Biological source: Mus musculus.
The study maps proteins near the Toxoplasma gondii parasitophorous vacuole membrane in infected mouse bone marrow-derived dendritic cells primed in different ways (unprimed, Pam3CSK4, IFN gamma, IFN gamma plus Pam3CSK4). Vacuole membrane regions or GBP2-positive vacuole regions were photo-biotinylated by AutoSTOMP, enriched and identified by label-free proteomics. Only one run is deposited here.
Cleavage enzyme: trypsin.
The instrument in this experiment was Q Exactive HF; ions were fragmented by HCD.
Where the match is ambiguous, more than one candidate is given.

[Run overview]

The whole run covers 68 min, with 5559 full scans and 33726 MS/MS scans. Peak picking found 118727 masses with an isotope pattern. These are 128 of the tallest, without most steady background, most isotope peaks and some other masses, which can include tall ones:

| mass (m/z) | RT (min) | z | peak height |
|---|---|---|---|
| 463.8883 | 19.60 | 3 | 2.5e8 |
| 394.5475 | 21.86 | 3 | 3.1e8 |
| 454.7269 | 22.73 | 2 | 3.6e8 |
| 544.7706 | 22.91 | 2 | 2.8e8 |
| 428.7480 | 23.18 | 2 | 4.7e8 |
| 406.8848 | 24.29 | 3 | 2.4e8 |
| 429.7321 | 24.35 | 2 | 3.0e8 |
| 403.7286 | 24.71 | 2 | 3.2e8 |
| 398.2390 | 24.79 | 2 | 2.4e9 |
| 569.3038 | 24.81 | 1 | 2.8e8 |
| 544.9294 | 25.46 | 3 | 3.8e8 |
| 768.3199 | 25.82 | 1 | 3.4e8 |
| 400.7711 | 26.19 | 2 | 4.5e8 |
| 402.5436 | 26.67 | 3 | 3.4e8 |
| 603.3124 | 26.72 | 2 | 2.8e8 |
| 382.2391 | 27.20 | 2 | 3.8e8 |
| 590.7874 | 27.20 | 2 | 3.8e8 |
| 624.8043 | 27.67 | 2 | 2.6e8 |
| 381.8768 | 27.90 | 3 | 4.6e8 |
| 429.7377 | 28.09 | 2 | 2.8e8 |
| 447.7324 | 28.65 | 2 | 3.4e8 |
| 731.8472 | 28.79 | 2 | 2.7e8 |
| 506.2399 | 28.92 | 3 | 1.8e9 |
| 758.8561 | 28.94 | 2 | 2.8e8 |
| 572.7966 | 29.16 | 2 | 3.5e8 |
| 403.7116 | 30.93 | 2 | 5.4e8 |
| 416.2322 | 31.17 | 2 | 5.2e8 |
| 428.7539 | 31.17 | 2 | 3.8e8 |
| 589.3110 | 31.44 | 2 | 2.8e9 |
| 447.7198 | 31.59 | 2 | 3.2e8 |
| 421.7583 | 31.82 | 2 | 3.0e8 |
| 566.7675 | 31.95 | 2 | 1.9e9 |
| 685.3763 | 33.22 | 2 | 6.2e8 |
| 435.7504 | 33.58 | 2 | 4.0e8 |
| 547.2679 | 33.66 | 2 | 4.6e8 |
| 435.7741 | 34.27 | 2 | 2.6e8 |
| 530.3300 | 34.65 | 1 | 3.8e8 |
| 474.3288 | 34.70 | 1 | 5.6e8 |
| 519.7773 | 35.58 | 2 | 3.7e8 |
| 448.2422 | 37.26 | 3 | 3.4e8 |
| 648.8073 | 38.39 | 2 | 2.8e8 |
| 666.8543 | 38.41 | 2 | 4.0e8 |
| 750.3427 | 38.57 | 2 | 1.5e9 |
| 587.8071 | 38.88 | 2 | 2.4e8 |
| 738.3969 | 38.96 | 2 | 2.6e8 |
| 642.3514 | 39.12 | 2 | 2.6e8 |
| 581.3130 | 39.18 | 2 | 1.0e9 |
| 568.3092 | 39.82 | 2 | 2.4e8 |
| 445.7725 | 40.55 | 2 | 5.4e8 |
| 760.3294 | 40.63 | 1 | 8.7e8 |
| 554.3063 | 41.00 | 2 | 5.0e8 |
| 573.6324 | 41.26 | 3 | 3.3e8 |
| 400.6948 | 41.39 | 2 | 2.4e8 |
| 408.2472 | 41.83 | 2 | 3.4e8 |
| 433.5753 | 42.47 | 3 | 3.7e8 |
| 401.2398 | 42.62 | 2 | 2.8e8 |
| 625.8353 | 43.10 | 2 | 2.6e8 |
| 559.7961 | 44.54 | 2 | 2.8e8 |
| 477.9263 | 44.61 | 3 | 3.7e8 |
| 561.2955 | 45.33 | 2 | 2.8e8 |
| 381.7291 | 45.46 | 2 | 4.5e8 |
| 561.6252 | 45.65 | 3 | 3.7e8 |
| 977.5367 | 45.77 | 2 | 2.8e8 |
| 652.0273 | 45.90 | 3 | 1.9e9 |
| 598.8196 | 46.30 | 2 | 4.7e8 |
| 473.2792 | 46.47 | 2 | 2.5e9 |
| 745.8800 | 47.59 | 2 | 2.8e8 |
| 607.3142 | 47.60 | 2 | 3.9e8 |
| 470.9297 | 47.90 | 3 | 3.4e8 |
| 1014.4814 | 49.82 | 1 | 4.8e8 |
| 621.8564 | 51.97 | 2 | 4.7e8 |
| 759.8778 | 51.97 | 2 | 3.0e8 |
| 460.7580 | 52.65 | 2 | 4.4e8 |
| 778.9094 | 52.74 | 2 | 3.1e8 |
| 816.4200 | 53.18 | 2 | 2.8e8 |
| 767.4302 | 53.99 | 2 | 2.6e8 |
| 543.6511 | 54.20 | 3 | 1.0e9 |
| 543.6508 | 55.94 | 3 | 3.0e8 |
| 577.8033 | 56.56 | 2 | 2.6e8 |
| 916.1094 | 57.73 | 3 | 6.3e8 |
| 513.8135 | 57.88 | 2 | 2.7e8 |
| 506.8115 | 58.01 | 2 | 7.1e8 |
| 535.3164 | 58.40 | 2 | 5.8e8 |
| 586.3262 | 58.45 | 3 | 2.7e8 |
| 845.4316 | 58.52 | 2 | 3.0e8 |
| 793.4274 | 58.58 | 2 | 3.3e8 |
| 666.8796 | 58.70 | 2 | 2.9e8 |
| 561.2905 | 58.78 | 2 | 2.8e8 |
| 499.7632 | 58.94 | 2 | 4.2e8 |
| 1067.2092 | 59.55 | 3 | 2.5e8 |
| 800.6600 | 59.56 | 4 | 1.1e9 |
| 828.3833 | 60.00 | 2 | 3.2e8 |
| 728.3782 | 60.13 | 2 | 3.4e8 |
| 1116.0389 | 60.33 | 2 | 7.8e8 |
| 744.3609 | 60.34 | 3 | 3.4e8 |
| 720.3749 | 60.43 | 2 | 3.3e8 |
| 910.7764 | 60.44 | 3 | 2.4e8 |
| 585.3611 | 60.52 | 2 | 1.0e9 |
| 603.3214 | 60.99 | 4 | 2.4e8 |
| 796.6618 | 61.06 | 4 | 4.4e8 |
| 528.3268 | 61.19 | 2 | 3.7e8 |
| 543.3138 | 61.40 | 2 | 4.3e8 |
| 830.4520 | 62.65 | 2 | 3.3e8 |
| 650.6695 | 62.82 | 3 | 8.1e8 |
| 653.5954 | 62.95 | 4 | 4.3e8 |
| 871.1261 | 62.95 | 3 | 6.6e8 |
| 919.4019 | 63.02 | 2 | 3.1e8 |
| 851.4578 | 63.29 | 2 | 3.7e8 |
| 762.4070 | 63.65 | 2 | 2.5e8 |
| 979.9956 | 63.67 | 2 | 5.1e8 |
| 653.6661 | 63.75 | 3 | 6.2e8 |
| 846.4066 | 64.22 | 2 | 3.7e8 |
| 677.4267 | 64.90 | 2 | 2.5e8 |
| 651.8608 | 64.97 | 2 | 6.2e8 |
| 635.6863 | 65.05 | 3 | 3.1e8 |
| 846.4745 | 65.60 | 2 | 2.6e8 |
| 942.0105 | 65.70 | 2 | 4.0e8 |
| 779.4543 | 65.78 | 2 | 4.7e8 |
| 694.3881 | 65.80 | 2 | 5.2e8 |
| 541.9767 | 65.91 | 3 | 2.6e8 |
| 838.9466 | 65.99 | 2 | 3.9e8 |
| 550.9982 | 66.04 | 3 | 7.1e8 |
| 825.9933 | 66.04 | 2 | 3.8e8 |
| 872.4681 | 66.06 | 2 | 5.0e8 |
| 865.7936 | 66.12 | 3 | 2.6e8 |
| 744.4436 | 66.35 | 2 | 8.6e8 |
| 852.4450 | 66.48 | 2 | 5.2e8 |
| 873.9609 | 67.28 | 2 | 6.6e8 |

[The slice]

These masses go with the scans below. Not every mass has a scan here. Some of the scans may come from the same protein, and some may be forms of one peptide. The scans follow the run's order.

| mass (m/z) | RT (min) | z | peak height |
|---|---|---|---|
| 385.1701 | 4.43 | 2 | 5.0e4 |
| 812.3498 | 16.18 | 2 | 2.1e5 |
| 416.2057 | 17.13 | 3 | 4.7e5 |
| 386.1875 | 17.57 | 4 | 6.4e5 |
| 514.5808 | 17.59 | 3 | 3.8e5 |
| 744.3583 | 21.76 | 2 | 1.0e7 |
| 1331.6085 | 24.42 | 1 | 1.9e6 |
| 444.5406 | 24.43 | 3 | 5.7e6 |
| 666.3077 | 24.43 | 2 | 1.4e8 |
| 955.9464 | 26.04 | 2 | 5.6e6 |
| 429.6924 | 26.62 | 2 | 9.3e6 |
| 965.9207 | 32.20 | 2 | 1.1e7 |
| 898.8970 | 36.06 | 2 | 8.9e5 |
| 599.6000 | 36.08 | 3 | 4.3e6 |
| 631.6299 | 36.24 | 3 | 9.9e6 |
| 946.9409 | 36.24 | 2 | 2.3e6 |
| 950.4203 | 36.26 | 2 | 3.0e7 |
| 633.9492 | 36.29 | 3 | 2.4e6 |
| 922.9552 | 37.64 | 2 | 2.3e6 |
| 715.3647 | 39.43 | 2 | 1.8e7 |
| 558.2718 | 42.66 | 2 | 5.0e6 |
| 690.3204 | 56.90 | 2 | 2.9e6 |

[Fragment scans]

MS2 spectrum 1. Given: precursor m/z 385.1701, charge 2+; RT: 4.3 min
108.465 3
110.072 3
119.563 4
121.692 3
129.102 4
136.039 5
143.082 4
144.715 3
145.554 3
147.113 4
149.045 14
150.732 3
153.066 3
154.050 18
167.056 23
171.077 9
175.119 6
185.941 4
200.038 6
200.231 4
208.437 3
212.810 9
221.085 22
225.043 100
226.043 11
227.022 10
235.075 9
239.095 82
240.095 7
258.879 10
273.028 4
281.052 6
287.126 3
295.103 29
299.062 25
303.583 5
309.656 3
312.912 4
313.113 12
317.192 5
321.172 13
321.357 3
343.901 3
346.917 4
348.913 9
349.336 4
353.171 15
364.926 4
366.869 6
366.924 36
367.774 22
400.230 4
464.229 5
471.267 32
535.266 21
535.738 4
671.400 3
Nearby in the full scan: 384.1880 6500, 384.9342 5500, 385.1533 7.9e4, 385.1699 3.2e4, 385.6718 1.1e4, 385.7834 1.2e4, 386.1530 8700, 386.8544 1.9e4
Top hit: SM[Oxidation]AM[Oxidation]AAR (confidence 90%)
Annotation:
- 175.12: y1+
- 317.19: y3+
- 464.23: y4+
- 535.27: y5+
- 235.08: b2+
- 400.23: y4-CH4SO+
- 471.27: y5-CH4SO+
- 171.08: b2-CH4SO+
- 353.17: precursor-CH4SO++

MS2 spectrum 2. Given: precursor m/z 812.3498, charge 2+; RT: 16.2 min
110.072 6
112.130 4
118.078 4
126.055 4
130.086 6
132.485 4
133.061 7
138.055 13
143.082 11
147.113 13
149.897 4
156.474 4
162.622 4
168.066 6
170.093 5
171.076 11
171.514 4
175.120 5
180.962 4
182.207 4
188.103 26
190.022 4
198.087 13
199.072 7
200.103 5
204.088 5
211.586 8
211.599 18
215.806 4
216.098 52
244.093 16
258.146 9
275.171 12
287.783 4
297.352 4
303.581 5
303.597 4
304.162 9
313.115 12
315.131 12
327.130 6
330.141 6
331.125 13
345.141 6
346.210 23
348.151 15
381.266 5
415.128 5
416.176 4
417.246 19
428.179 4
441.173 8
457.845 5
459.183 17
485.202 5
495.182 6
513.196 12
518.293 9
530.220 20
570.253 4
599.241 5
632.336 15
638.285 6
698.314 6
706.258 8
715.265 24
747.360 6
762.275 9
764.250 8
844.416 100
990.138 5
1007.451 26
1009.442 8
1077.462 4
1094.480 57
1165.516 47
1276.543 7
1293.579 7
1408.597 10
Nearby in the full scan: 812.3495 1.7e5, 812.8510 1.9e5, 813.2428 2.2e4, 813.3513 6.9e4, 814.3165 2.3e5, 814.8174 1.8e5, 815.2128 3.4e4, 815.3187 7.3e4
Top hit: NTDQASM[Dioxidation]PDNTAAQK (confidence 90%)
Annotation:
- 147.11: y1+
- 275.17: y2+
- 346.21: y3+
- 417.25: y4+
- 518.29: y5+
- 632.34: y6+
- 747.36: y7+
- 844.42: y8+
- 1007.45: y9+
- 1094.48: y10+
- 1165.52: y11+
- 1293.58: y12+
- 1408.60: y13+
- 216.10: b2+
- 331.13: b3+
- 459.18: b4+
- 530.22: b5+
- 130.09: y1-NH3+
- 258.15: y2-NH3+
- 1077.46: y10-NH3+
- 1276.54: y12-NH3+
- 638.29: y12-H2O++
- 198.09: b2-H2O+
- 199.07: b2-NH3+
- 313.12: b3-H2O+
- 441.17: b4-H2O+
- 513.20: b5-NH3+
- 599.24: b6-H2O+
- 762.28: b7-H2O+
- 188.10: a2+
- 143.08: internal AA
- 200.10: internal QA
- 244.09: internal DQ
- 315.13: internal DQA
- 327.13: internal PDN
- 345.14: internal TDQ
- 416.18: internal TDQA
- 428.18: internal PDNT
- 570.25: internal PDNTAA

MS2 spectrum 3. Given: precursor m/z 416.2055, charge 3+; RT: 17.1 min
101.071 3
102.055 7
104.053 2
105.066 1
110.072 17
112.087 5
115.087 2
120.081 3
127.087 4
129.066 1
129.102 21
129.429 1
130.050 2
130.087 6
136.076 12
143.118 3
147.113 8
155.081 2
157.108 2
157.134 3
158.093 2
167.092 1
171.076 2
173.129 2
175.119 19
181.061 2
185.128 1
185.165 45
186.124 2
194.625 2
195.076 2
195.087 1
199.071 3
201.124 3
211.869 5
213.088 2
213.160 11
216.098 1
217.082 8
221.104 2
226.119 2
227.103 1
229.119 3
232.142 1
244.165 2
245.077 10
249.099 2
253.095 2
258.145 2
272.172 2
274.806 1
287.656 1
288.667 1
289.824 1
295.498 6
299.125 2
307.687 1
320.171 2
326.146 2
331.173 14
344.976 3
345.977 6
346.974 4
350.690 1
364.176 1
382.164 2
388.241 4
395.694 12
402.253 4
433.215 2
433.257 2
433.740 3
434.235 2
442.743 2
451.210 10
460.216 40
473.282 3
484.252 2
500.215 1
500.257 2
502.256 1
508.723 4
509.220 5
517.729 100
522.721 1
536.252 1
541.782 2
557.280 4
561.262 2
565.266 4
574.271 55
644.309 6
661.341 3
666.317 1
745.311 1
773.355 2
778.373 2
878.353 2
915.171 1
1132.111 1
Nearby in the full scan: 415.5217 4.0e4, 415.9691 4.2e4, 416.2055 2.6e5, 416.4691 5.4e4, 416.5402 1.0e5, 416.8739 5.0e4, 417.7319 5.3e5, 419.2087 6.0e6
Top hit: VLDEESGEGRR (confidence 99%)
Annotation:
- 175.12: y1+
- 388.24: y3+
- 194.63: y3++
- 287.66: y5++
- 661.34: y6+
- 331.17: y6++
- 395.69: y7++
- 460.22: y8++
- 517.73: y9++
- 574.27: y10++
- 213.16: b2+
- 157.11: y1-H2O+
- 158.09: y1-NH3+
- 500.26: y4-NH3+
- 557.28: y5-NH3+
- 644.31: y6-NH3+
- 773.36: y7-NH3+
- 451.21: y8-H2O++
- 508.72: y9-H2O++
- 509.22: y9-NH3++
- 565.27: y10-H2O++
- 185.17: a2+
- 199.07: internal ES-H2O
- 201.12: internal LD-CO
- 217.08: internal ES
- 229.12: internal LD
- 245.08: internal DE
- 102.06: E immonium
- 112.09: R-NH3 immonium

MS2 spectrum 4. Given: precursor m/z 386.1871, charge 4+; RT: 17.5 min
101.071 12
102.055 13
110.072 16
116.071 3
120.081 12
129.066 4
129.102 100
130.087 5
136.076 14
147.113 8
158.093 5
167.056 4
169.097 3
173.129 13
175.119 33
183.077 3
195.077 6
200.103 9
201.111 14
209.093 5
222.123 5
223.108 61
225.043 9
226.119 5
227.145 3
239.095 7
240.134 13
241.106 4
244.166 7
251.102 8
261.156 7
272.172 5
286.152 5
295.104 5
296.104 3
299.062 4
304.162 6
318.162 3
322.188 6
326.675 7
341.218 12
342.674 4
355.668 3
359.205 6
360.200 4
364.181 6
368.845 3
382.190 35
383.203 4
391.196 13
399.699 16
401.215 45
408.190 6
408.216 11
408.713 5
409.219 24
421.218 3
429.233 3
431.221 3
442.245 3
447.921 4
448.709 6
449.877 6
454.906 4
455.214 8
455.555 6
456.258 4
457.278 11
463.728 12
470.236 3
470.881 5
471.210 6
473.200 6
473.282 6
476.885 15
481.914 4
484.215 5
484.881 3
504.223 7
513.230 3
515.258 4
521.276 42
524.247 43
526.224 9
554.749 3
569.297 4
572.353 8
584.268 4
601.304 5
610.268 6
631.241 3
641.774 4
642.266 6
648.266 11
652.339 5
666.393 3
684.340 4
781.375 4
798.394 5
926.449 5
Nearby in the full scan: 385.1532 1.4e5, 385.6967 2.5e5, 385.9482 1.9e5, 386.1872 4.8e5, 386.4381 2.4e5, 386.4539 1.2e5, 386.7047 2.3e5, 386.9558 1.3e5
Top hit: LKQM[Oxidation]EDEKN[Deamidated]SFR (confidence 99%)
Annotation:
- 175.12: y1+
- 322.19: y2+
- 409.22: y3+
- 524.25: y4+
- 652.34: y5+
- 326.68: y5++
- 391.20: y6++
- 448.71: y7++
- 513.23: y8++
- 476.89: y11+++
- 158.09: y1-NH3+
- 318.16: y5-NH3++
- 382.19: y6-H2O++
- 504.22: y8-H2O++
- 641.77: y10-H2O++
- 642.27: y10-NH3++
- 101.07: Q immonium
- 102.06: E immonium
- 120.08: F immonium

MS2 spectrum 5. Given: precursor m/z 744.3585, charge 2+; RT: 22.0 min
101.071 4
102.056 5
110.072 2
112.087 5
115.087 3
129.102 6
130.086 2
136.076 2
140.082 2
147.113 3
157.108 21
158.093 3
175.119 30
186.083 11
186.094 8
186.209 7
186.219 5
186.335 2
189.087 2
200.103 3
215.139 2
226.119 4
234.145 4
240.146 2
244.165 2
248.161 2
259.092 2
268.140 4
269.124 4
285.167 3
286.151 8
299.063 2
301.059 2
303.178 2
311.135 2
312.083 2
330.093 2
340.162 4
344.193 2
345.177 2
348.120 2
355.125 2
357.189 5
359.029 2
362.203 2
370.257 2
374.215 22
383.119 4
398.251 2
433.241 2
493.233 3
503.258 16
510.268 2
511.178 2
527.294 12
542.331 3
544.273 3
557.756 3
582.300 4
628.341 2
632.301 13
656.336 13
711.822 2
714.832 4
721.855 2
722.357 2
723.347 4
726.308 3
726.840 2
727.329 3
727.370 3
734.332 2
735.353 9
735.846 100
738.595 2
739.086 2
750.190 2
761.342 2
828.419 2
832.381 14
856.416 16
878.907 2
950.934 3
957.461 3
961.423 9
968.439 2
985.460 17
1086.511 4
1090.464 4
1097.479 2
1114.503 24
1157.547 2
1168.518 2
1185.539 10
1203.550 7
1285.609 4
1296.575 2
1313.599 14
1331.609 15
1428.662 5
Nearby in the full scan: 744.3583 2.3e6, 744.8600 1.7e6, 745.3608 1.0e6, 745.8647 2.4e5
Top hit: RQLEEAEEEAQR (confidence 99%)
Annotation:
- 175.12: y1+
- 303.18: y2+
- 374.22: y3+
- 503.26: y4+
- 632.30: y5+
- 761.34: y6+
- 832.38: y7+
- 961.42: y8+
- 1090.46: y9+
- 1203.55: y10+
- 1331.61: y11+
- 285.17: b2+
- 398.25: b3+
- 527.29: b4+
- 656.34: b5+
- 727.37: b6+
- 856.42: b7+
- 985.46: b8+
- 493.23: b8++
- 1114.50: b9+
- 557.76: b9++
- 1185.54: b10+
- 1313.60: b11+
- 157.11: y1-H2O+
- 158.09: y1-NH3+
- 286.15: y2-NH3+
- 357.19: y3-NH3+
- 268.14: b2-NH3+
- 510.27: b4-NH3+
- 968.44: b8-NH3+
- 1097.48: b9-NH3+
- 1168.52: b10-NH3+
- 1296.58: b11-NH3+
- 370.26: a3+
- 628.34: a5+
- 828.42: a7+
- 957.46: a8+
- 1086.51: a9+
- 1157.55: a10+
- 1285.61: a11+
- 735.35: precursor-H2O++
- 735.85: precursor-NH3++
- 200.10: internal AQ
- 259.09: internal EE
- 101.07: Q immonium
- 102.06: E immonium
- 112.09: R-NH3 immonium

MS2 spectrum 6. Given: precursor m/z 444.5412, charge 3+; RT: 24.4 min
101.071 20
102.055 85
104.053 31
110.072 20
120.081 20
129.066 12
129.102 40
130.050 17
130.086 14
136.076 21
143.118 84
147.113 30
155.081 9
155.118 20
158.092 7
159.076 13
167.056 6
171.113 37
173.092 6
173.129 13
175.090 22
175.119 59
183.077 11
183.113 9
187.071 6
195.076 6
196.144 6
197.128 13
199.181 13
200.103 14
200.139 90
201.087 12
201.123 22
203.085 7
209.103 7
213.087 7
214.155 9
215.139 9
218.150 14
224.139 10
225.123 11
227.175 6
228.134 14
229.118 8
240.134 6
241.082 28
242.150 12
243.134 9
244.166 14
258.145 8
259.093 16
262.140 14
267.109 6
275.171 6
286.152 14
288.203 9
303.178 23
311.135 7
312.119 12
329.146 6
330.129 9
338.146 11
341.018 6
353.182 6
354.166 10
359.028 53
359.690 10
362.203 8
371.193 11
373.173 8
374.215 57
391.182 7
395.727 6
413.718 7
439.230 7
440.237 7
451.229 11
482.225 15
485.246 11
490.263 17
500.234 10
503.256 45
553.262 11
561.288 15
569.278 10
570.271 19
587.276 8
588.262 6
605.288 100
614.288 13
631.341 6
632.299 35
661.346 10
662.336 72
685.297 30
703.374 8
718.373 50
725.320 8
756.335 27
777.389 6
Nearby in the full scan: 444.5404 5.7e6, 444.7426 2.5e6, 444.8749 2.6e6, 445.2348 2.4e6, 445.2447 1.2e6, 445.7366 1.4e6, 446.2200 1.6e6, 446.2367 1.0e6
Relative to scan 5, this peptide measures about 156.10 Da lighter. Shared peaks include scan 5's y1+, y2+, y3+, y4+ and y5+. Shifted by that mass: scan 5's b3+ to 242.15 (b2+ here), b4+ to 371.19 (b3+ here), b5+ to 500.23 (b4+ here).
Top hit: QLEEAEEEAQR (confidence 99%)
Annotation:
- 175.12: y1+
- 303.18: y2+
- 374.22: y3+
- 503.26: y4+
- 632.30: y5+
- 242.15: b2+
- 371.19: b3+
- 500.23: b4+
- 158.09: y1-NH3+
- 286.15: y2-NH3+
- 485.25: y4-H2O+
- 614.29: y5-H2O+
- 224.14: b2-H2O+
- 225.12: b2-NH3+
- 353.18: b3-H2O+
- 354.17: b3-NH3+
- 482.23: b4-H2O+
- 553.26: b5-H2O+
- 101.07: a1+
- 214.16: a2+
- 311.14: internal EAQ-H2O
- 312.12: internal EEA-H2O
- 329.15: internal EAQ
- 330.13: internal EEA
- 102.06: E immonium

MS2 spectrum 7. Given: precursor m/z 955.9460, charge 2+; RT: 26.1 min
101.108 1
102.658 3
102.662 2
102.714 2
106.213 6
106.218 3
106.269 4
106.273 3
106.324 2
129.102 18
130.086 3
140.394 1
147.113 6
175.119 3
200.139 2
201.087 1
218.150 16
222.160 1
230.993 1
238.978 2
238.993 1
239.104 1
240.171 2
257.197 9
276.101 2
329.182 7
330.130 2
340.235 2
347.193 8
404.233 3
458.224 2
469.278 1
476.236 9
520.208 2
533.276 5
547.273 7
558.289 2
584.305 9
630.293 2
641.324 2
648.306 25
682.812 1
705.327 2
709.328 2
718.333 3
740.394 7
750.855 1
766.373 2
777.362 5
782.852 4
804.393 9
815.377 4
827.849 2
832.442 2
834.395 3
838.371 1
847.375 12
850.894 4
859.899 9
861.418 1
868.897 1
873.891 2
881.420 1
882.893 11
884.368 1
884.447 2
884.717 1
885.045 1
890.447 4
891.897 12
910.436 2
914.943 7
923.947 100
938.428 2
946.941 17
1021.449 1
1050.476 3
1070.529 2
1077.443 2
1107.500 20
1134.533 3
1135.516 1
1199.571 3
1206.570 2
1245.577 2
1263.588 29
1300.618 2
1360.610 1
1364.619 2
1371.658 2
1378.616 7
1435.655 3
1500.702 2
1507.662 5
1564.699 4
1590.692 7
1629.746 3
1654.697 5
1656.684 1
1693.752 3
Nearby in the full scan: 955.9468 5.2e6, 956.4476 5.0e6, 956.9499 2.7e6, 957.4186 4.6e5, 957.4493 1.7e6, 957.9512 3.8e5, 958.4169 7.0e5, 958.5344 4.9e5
Top hit: KKM[Oxidation]EDGVGC[Carbamidomethyl]LETAEEAK (confidence 99%)
Annotation:
- 147.11: y1+
- 218.15: y2+
- 347.19: y3+
- 476.24: y4+
- 547.27: y5+
- 777.36: y7+
- 890.45: y8+
- 1050.48: y9+
- 1107.50: y10+
- 1206.57: y11+
- 1378.62: y13+
- 1507.66: y14+
- 1654.70: y15+
- 827.85: y15++
- 891.90: y16++
- 257.20: b2+
- 404.23: b3+
- 533.28: b4+
- 648.31: b5+
- 705.33: b6+
- 804.39: b7+
- 861.42: b8+
- 1021.45: b9+
- 1134.53: b10+
- 1364.62: b12+
- 682.81: b12++
- 1435.66: b13+
- 718.33: b13++
- 1564.70: b14+
- 782.85: b14++
- 1693.75: b15+
- 847.38: b15++
- 882.89: b16++
- 129.10: y1-H2O+
- 130.09: y1-NH3+
- 200.14: y2-H2O+
- 329.18: y3-H2O+
- 458.22: y4-H2O+
- 1360.61: y13-H2O+
- 1590.69: y15-CH4SO+
- 859.90: y16-CH4SO++
- 240.17: b2-NH3+
- 340.24: b3-CH4SO+
- 469.28: b4-CH4SO+
- 584.31: b5-CH4SO+
- 630.29: b5-H2O+
- 641.32: b6-CH4SO+
- 740.39: b7-CH4SO+
- 1070.53: b10-CH4SO+
- 1199.57: b11-CH4SO+
- 1300.62: b12-CH4SO+
- 1371.66: b13-CH4SO+
- 709.33: b13-H2O++
- 1500.70: b14-CH4SO+
- 1629.75: b15-CH4SO+
- 838.37: b15-H2O++
- 873.89: b16-H2O++
- 101.11: a1+
- 923.95: precursor-CH4SO++
- 946.94: precursor-H2O++
- 201.09: internal AE
- 330.13: internal AEE
- 520.21: internal KM[Oxidation]ED

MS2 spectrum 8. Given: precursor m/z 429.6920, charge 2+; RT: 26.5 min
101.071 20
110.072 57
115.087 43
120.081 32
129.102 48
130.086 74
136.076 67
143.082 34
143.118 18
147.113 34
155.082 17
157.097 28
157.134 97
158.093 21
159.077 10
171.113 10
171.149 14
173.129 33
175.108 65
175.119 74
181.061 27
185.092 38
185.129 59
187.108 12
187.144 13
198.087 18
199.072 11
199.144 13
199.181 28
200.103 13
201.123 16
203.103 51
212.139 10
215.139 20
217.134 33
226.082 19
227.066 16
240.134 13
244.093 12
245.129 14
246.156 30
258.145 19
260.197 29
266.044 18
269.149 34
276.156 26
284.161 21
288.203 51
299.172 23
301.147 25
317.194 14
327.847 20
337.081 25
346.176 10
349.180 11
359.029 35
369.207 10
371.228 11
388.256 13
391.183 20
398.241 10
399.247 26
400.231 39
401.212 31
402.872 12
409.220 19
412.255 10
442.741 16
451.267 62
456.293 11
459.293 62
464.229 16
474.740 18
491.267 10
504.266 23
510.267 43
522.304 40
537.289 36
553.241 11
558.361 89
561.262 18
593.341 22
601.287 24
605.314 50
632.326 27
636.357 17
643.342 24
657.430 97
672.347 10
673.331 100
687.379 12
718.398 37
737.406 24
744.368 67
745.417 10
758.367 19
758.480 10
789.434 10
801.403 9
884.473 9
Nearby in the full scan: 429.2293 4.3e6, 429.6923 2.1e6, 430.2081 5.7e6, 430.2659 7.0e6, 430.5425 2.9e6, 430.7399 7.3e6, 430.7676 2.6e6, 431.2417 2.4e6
Top hit: NC[Trioxidation]AAYLR (confidence 40%); other (confidence 60%)
Annotation:
- 175.12: y1+
- 288.20: y2+
- 451.27: y3+
- 522.30: y4+
- 593.34: y5+
- 266.04: b2+
- 337.08: b3+
- 158.09: y1-NH3+
- 136.08: Y immonium

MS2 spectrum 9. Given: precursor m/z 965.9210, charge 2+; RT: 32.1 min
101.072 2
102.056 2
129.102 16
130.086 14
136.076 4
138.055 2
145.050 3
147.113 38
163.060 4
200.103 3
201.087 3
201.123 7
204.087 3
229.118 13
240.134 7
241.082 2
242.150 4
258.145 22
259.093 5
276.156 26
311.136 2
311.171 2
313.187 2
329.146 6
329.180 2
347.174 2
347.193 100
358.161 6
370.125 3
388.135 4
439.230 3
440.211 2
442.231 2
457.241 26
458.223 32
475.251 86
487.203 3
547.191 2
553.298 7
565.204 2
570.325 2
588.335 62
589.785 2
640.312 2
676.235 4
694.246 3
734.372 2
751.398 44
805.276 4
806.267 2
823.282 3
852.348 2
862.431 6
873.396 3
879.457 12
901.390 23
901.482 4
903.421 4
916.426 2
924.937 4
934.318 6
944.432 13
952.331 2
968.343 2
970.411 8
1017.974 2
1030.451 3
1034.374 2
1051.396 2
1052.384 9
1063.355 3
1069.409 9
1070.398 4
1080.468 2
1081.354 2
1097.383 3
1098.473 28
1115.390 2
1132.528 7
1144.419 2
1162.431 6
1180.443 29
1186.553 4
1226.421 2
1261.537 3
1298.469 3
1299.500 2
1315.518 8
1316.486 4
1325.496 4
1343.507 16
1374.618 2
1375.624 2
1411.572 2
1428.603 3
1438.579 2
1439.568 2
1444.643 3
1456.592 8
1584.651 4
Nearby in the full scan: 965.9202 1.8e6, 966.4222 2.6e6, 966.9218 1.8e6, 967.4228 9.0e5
Top hit: VEEEEERC[Trioxidation]QYLQAEK (confidence 90%)
Annotation:
- 147.11: y1+
- 276.16: y2+
- 347.19: y3+
- 475.25: y4+
- 588.34: y5+
- 751.40: y6+
- 879.46: y7+
- 1030.45: y8+
- 1186.55: y9+
- 1444.64: y11+
- 229.12: b2+
- 358.16: b3+
- 487.20: b4+
- 901.39: b7+
- 1052.38: b8+
- 1180.44: b9+
- 1343.51: b10+
- 1456.59: b11+
- 1584.65: b12+
- 129.10: y1-H2O+
- 130.09: y1-NH3+
- 258.15: y2-H2O+
- 329.18: y3-H2O+
- 457.24: y4-H2O+
- 458.22: y4-NH3+
- 570.33: y5-H2O+
- 734.37: y6-NH3+
- 862.43: y7-NH3+
- 1034.37: b8-H2O+
- 1162.43: b9-H2O+
- 1325.50: b10-H2O+
- 1438.58: b11-H2O+
- 1439.57: b11-NH3+
- 201.12: a2+
- 873.40: a7+
- 1315.52: a10+
- 1428.60: a11+
- 200.10: internal QA
- 201.09: internal AE
- 241.08: internal EE-H2O
- 242.15: internal LQ
- 259.09: internal EE
- 311.14: internal QAE-H2O
- 313.19: internal LQA
- 329.15: internal QAE
- 370.13: internal EEE-H2O
- 388.14: internal EEE
- 442.23: internal LQAE
- 565.20: internal ERC[Trioxidation]Q
- 101.07: Q immonium
- 102.06: E immonium
- 136.08: Y immonium

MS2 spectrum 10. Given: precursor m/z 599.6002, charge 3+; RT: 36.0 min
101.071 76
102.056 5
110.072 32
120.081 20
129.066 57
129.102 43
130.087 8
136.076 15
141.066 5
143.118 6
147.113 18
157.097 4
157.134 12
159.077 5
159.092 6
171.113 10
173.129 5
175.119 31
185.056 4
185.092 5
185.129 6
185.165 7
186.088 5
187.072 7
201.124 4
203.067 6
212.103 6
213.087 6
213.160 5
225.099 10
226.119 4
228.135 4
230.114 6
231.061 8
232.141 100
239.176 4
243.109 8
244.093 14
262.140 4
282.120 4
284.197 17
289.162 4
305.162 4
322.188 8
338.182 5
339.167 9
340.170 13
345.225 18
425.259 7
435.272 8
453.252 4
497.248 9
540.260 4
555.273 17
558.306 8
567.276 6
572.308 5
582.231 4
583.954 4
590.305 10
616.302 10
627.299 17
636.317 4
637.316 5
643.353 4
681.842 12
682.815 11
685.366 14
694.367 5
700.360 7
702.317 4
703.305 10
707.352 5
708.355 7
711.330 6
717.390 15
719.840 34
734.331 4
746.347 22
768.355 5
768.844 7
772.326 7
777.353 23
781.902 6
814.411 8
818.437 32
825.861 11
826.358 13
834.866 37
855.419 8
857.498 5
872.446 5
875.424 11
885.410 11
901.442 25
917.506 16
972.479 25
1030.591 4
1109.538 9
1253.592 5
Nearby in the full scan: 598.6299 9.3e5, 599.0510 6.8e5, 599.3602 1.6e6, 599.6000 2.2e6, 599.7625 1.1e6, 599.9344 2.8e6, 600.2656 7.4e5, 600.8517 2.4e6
Top hit: GADDGQGSHASESYLFR (confidence 99%)
Annotation:
- 175.12: y1+
- 322.19: y2+
- 435.27: y3+
- 685.37: y5+
- 814.41: y6+
- 901.44: y7+
- 972.48: y8+
- 1109.54: y9+
- 555.27: y9++
- 1253.59: y11+
- 627.30: y11++
- 719.84: y13++
- 777.35: y14++
- 834.87: y15++
- 129.07: b2+
- 244.09: b3+
- 305.16: y2-NH3+
- 682.82: y12-NH3++
- 711.33: y13-NH3++
- 768.36: y14-H2O++
- 768.84: y14-NH3++
- 825.86: y15-H2O++
- 826.36: y15-NH3++
- 101.07: a2+
- 141.07: internal AS-H2O
- 159.08: internal AS
- 186.09: internal GQ
- 187.07: internal AD
- 203.07: internal DD-CO
- 225.10: internal SH
- 231.06: internal DD
- 243.11: internal GQG
- 282.12: internal GSH
- 102.06: E immonium
- 110.07: H immonium
- 120.08: F immonium
- 136.08: Y immonium

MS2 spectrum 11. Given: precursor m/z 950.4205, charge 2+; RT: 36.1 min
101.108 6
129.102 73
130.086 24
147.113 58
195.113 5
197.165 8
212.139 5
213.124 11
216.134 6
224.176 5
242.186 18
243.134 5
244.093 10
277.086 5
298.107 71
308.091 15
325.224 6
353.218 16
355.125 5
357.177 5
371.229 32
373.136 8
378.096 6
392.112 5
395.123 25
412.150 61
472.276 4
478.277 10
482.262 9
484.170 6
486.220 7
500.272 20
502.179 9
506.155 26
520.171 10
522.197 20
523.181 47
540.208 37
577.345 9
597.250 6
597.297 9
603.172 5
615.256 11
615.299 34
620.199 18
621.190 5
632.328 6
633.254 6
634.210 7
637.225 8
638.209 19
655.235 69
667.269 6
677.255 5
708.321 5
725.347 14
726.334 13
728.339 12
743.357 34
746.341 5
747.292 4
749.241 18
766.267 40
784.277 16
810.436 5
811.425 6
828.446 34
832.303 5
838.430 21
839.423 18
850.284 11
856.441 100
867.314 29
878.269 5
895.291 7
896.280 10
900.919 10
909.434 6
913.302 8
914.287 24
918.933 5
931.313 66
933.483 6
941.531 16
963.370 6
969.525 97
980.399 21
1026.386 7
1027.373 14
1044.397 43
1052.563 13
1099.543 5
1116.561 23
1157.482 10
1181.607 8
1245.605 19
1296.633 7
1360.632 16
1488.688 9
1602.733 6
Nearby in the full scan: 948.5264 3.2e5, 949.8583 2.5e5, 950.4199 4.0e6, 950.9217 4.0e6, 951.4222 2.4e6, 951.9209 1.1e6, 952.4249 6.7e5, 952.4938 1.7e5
Top hit: KLEEDQIIM[Oxidation]EDQNC[Trioxidation]K (confidence 90%)
Annotation:
- 147.11: y1+
- 298.11: y2+
- 412.15: y3+
- 540.21: y4+
- 655.24: y5+
- 784.28: y6+
- 931.31: y7+
- 1044.40: y8+
- 1157.48: y9+
- 242.19: b2+
- 371.23: b3+
- 500.27: b4+
- 615.30: b5+
- 743.36: b6+
- 856.44: b7+
- 969.53: b8+
- 1116.56: b9+
- 1245.61: b10+
- 1360.63: b11+
- 1488.69: b12+
- 1602.73: b13+
- 129.10: y1-H2O+
- 130.09: y1-NH3+
- 395.12: y3-NH3+
- 522.20: y4-H2O+
- 523.18: y4-NH3+
- 637.23: y5-H2O+
- 638.21: y5-NH3+
- 766.27: y6-H2O+
- 867.31: y7-CH4SO+
- 913.30: y7-H2O+
- 914.29: y7-NH3+
- 980.40: y8-CH4SO+
- 1026.39: y8-H2O+
- 1027.37: y8-NH3+
- 224.18: b2-H2O+
- 353.22: b3-H2O+
- 482.26: b4-H2O+
- 725.35: b6-H2O+
- 726.33: b6-NH3+
- 838.43: b7-H2O+
- 1052.56: b9-CH4SO+
- 1099.54: b9-NH3+
- 1181.61: b10-CH4SO+
- 1296.63: b11-CH4SO+
- 101.11: a1+
- 472.28: a4+
- 828.45: a7+
- 941.53: a8+
- 243.13: internal LE
- 244.09: internal DQ
- 277.09: internal M[Oxidation]E
- 355.13: internal EDQ-H2O
- 357.18: internal DQI
- 373.14: internal EDQ
- 392.11: internal M[Oxidation]ED
- 486.22: internal EDQI
- 502.18: internal EEDQ
- 520.17: internal M[Oxidation]EDQ

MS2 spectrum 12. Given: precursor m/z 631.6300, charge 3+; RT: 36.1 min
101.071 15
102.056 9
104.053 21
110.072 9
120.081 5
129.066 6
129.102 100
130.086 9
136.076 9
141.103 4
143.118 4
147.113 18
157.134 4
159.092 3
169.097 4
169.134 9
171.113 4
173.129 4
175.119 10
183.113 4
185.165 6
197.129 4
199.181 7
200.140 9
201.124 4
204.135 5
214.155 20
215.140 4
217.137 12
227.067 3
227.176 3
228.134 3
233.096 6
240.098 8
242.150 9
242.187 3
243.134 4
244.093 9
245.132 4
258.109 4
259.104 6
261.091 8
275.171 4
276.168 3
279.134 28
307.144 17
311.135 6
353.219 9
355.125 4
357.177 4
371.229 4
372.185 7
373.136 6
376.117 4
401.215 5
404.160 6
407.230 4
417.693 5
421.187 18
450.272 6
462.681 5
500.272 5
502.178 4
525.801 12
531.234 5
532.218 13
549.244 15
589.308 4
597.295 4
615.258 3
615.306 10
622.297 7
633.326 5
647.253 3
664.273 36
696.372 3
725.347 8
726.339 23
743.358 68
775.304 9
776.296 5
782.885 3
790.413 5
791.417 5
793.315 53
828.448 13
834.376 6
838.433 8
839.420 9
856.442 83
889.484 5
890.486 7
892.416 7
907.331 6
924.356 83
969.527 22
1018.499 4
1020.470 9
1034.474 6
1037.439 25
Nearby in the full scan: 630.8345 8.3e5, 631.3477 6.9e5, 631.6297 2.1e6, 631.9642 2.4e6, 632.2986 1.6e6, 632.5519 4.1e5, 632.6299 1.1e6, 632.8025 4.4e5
Relative to scan 11, this peptide measures about 6.96 Da lighter. Shared peaks include that scan's b2+, b3+, b4+, b6+, b7+, b8+ and y1+. Shifted by that mass: scan 11's y7+ to 924.36, y8+ to 1037.44.
Top hit: KLEEDQIIMEDQNC[Carbamidomethyl]K (confidence 99%)
Annotation:
- 147.11: y1+
- 307.14: y2+
- 421.19: y3+
- 549.24: y4+
- 664.27: y5+
- 793.32: y6+
- 924.36: y7+
- 462.68: y7++
- 1037.44: y8+
- 242.19: b2+
- 371.23: b3+
- 500.27: b4+
- 743.36: b6+
- 372.19: b6++
- 856.44: b7+
- 969.53: b8+
- 129.10: y1-H2O+
- 130.09: y1-NH3+
- 404.16: y3-NH3+
- 531.23: y4-H2O+
- 532.22: y4-NH3+
- 775.30: y6-H2O+
- 776.30: y6-NH3+
- 907.33: y7-NH3+
- 353.22: b3-H2O+
- 725.35: b6-H2O+
- 838.43: b7-H2O+
- 839.42: b7-NH3+
- 828.45: a7+
- 199.18: internal II-CO
- 214.16: internal QI-CO
- 215.14: internal LE-CO
- 217.14: internal IM-CO
- 227.18: internal II
- 233.10: internal ME-CO
- 242.15: internal QI
- 243.13: internal LE
- 244.09: internal DQ
- 245.13: internal IM
- 261.09: internal ME
- 355.13: internal EDQ-H2O
- 357.18: internal DQI
- 373.14: internal EDQ
- 376.12: internal MED
- 502.18: internal EEDQ
- 101.07: Q immonium
- 102.06: E immonium
- 104.05: M immonium

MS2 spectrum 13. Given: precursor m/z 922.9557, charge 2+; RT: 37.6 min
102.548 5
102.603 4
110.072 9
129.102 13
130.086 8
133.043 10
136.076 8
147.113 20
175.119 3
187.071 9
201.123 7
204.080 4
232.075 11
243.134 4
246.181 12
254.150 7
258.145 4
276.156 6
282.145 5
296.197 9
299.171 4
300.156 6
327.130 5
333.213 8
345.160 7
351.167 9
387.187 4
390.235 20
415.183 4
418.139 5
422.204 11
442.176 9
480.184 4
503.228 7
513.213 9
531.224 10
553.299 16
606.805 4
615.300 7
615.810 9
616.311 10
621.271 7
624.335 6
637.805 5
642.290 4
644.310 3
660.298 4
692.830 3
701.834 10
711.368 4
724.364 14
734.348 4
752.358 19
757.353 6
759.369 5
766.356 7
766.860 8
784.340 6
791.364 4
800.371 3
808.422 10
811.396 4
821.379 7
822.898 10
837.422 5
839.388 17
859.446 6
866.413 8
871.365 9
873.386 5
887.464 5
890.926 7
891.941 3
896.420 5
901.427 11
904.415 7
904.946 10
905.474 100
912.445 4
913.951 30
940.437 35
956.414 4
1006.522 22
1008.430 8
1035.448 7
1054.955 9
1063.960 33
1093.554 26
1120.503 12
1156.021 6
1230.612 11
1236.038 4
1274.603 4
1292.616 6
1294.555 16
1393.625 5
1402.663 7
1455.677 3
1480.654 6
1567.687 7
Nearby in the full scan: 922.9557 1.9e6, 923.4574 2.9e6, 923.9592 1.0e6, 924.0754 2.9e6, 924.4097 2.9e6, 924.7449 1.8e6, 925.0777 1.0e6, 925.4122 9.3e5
Top hit: unidentified

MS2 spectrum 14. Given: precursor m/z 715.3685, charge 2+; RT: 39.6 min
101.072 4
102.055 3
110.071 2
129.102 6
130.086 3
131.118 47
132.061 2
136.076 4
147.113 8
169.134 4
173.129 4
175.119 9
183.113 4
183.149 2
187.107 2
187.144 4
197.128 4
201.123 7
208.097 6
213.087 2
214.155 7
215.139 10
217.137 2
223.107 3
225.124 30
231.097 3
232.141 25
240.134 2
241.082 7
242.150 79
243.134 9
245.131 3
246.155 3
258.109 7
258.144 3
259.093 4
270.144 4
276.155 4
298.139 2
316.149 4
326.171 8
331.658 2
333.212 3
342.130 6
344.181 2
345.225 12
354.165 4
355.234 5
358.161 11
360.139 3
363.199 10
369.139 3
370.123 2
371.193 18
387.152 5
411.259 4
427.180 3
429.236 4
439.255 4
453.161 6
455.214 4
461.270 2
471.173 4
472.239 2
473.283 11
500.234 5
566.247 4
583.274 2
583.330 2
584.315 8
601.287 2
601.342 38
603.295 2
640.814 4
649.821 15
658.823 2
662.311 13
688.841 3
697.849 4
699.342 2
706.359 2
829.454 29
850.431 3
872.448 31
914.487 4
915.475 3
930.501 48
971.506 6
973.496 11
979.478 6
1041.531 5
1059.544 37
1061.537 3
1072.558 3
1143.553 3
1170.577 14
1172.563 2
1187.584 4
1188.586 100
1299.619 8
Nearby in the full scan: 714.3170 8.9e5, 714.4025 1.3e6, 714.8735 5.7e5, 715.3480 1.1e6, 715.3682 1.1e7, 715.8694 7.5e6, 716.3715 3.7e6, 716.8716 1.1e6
Top hit: LQEETLDQQLGR (confidence 99%)
Annotation:
- 175.12: y1+
- 232.14: y2+
- 345.23: y3+
- 473.28: y4+
- 601.34: y5+
- 829.45: y7+
- 930.50: y8+
- 1059.54: y9+
- 1188.59: y10+
- 658.82: y11++
- 242.15: b2+
- 371.19: b3+
- 500.23: b4+
- 601.29: b5+
- 584.32: y5-NH3+
- 699.34: y6-NH3+
- 1041.53: y9-H2O+
- 1170.58: y10-H2O+
- 1299.62: y11-NH3+
- 649.82: y11-H2O++
- 225.12: b2-NH3+
- 354.17: b3-NH3+
- 583.27: b5-H2O+
- 214.16: a2+
- 472.24: a4+
- 706.36: precursor-H2O++
- 187.14: internal TL-CO
- 197.13: internal TL-H2O
- 213.09: internal ET-H2O
- 215.14: internal TL
- 231.10: internal ET
- 241.08: internal EE-H2O
- 258.11: internal QE
- 259.09: internal EE
- 326.17: internal ETL-H2O
- 342.13: internal EET-H2O
- 344.18: internal ETL
- 360.14: internal EET
- 369.14: internal QEE-H2O
- 387.15: internal QEE
- 101.07: Q immonium
- 102.06: E immonium
Probably co-isolated: IEDVTPIPSDSTR (2+), giving b2+ 243.13, b3+ 358.16, y3+ 363.20, y6+ 662.31, y8+ 872.45, y9+ 973.50, y10+ 1072.56, y11+ 1187.58

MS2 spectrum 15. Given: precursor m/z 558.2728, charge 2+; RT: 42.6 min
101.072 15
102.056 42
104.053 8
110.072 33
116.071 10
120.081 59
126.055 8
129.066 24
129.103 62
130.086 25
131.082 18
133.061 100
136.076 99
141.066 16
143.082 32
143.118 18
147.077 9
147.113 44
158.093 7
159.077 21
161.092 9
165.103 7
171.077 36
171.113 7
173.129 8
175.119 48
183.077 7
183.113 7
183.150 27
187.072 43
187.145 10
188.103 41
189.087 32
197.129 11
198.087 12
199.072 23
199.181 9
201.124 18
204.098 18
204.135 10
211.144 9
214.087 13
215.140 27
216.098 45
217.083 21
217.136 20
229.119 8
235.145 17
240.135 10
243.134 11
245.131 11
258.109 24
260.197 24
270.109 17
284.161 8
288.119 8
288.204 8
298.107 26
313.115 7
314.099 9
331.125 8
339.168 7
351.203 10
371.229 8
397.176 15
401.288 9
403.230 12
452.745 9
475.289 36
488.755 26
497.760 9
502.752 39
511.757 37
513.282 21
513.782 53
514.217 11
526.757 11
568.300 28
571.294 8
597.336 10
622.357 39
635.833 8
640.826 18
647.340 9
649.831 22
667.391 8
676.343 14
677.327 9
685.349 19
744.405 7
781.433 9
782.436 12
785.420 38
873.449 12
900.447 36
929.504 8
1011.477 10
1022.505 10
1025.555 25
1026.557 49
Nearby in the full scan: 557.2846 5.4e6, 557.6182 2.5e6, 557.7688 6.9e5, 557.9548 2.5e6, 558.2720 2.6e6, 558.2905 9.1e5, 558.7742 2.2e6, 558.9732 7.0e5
Top hit: NTDYFSQLK (confidence 99%)
Annotation:
- 147.11: y1+
- 260.20: y2+
- 475.29: y4+
- 622.36: y5+
- 785.42: y6+
- 900.45: y7+
- 216.10: b2+
- 331.13: b3+
- 129.10: y1-H2O+
- 130.09: y1-NH3+
- 371.23: y3-NH3+
- 198.09: b2-H2O+
- 199.07: b2-NH3+
- 313.12: b3-H2O+
- 314.10: b3-NH3+
- 188.10: a2+
- 101.07: Q immonium
- 120.08: F immonium
- 136.08: Y immonium
Probably co-isolated: ASEAGEVPFNHEILR (3+), giving b2+ 159.08, y1+ 175.12, b3+ 288.12, y2+ 288.20, y3+ 401.29, y5+ 667.39, y6+ 781.43, y8+ 1025.56

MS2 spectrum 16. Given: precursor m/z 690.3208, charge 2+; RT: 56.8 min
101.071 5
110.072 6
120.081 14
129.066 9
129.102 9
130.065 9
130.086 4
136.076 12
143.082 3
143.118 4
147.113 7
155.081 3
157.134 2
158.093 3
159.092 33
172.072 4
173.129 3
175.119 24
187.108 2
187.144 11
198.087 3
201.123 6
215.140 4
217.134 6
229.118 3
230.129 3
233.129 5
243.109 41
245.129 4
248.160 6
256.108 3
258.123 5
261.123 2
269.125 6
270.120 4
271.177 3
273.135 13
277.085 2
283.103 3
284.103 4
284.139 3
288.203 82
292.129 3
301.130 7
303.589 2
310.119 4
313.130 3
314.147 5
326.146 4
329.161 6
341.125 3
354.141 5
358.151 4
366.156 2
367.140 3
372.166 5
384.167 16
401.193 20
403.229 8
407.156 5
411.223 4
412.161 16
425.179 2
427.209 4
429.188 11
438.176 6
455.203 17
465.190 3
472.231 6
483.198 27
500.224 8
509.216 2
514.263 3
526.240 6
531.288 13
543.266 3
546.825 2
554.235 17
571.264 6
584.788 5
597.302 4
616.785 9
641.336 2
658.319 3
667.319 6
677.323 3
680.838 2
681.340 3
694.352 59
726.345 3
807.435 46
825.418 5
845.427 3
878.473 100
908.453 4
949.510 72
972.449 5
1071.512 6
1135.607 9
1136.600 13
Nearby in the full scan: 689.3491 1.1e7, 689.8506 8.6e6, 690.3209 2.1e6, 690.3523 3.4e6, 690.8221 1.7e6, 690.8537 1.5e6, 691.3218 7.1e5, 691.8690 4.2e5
Top hit: FPYM[Oxidation]VEWYTK (confidence 90%)
Annotation:
- 147.11: y1+
- 248.16: y2+
- 411.22: y3+
- 597.30: y4+
- 726.35: y5+
- 825.42: y6+
- 972.45: y7+
- 616.79: y9++
- 245.13: b2+
- 129.10: y1-H2O+
- 130.09: y1-NH3+
- 908.45: y7-CH4SO+
- 1071.51: y8-CH4SO+
- 584.79: y9-CH4SO++
- 217.13: a2+
- 658.32: precursor-CH4SO++
- 120.08: F immonium
- 136.08: Y immonium
- 159.09: W immonium
Probably co-isolated: AGNWAAIYQDIR (2+), giving b2+ 129.07, y1+ 175.12, b3+ 243.11, y2+ 288.20, y3+ 403.23, b4+ 429.19, b5+ 500.22, y4+ 531.29, b6+ 571.26, y5+ 694.35, y6+ 807.44, y7+ 878.47, y8+ 949.51

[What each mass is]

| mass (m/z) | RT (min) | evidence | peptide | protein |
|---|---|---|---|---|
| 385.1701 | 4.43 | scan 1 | SM[Oxidation]AM[Oxidation]AAR | Myh9 |
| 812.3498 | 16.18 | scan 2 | NTDQASM[Dioxidation]PDNTAAQK | Myh9 (or a close relative) |
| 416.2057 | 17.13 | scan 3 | VLDEESGEGRR | Hps5 |
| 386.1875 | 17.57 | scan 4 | LKQM[Oxidation]EDEKN[Deamidated]SFR | Myh9 |
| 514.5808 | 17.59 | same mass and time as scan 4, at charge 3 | LKQM[Oxidation]EDEKN[Deamidated]SFR | Myh9 |
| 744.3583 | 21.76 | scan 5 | RQLEEAEEEAQR | Myh9 |
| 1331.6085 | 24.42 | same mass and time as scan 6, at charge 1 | QLEEAEEEAQR | Myh9 |
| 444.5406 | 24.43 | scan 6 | QLEEAEEEAQR | Myh9 |
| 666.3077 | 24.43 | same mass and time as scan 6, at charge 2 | QLEEAEEEAQR | Myh9 |
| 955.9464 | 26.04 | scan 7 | KKM[Oxidation]EDGVGC[Carbamidomethyl]LETAEEAK | Myh9 |
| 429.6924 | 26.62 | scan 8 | NC[Trioxidation]AAYLR (only a guess) | Myh9, if the peptide is right |
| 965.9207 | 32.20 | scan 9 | VEEEEERC[Trioxidation]QYLQAEK | Myh9 |
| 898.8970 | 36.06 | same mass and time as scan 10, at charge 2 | GADDGQGSHASESYLFR | Npc1 |
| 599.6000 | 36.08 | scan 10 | GADDGQGSHASESYLFR | Npc1 |
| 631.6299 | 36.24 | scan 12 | KLEEDQIIMEDQNC[Carbamidomethyl]K | Myh9 |
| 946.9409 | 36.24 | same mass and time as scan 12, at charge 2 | KLEEDQIIMEDQNC[Carbamidomethyl]K | Myh9 |
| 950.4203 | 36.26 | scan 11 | KLEEDQIIM[Oxidation]EDQNC[Trioxidation]K | Myh9 |
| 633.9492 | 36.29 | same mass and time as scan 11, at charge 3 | KLEEDQIIM[Oxidation]EDQNC[Trioxidation]K | Myh9 |
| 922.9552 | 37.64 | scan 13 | unlabelled | - |
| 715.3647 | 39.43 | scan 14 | LQEETLDQQLGR | Npc1 |
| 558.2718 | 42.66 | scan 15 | NTDYFSQLK | Nt5c3a |
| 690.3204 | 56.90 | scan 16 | FPYM[Oxidation]VEWYTK | Nt5c3a |

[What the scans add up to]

- Scans 1, 2, 4, 5, 6, 7, 9, 11 and 12: 8 peptides of Myosin-9 (Myh9, Q8VDD5). These scans cover residues 359-373, 924-938, 975-989, 1331-1342, 1371-1387, 1606-1612 and 1877-1888 of its 1960 residues. 1 of the peptides could also come from a close relative. Scan 8 may belong here too.
- Scans 10 and 14: 2 peptides of NPC intracellular cholesterol transporter 1 (Npc1, O35604). These scans cover residues 715-726 and 803-819 of its 1277 residues.
- Scans 15 and 16: 2 peptides of Cytosolic 5'-nucleotidase 3A (Nt5c3a, Q9D020). These scans cover residues 141-150 and 254-262 of its 331 residues.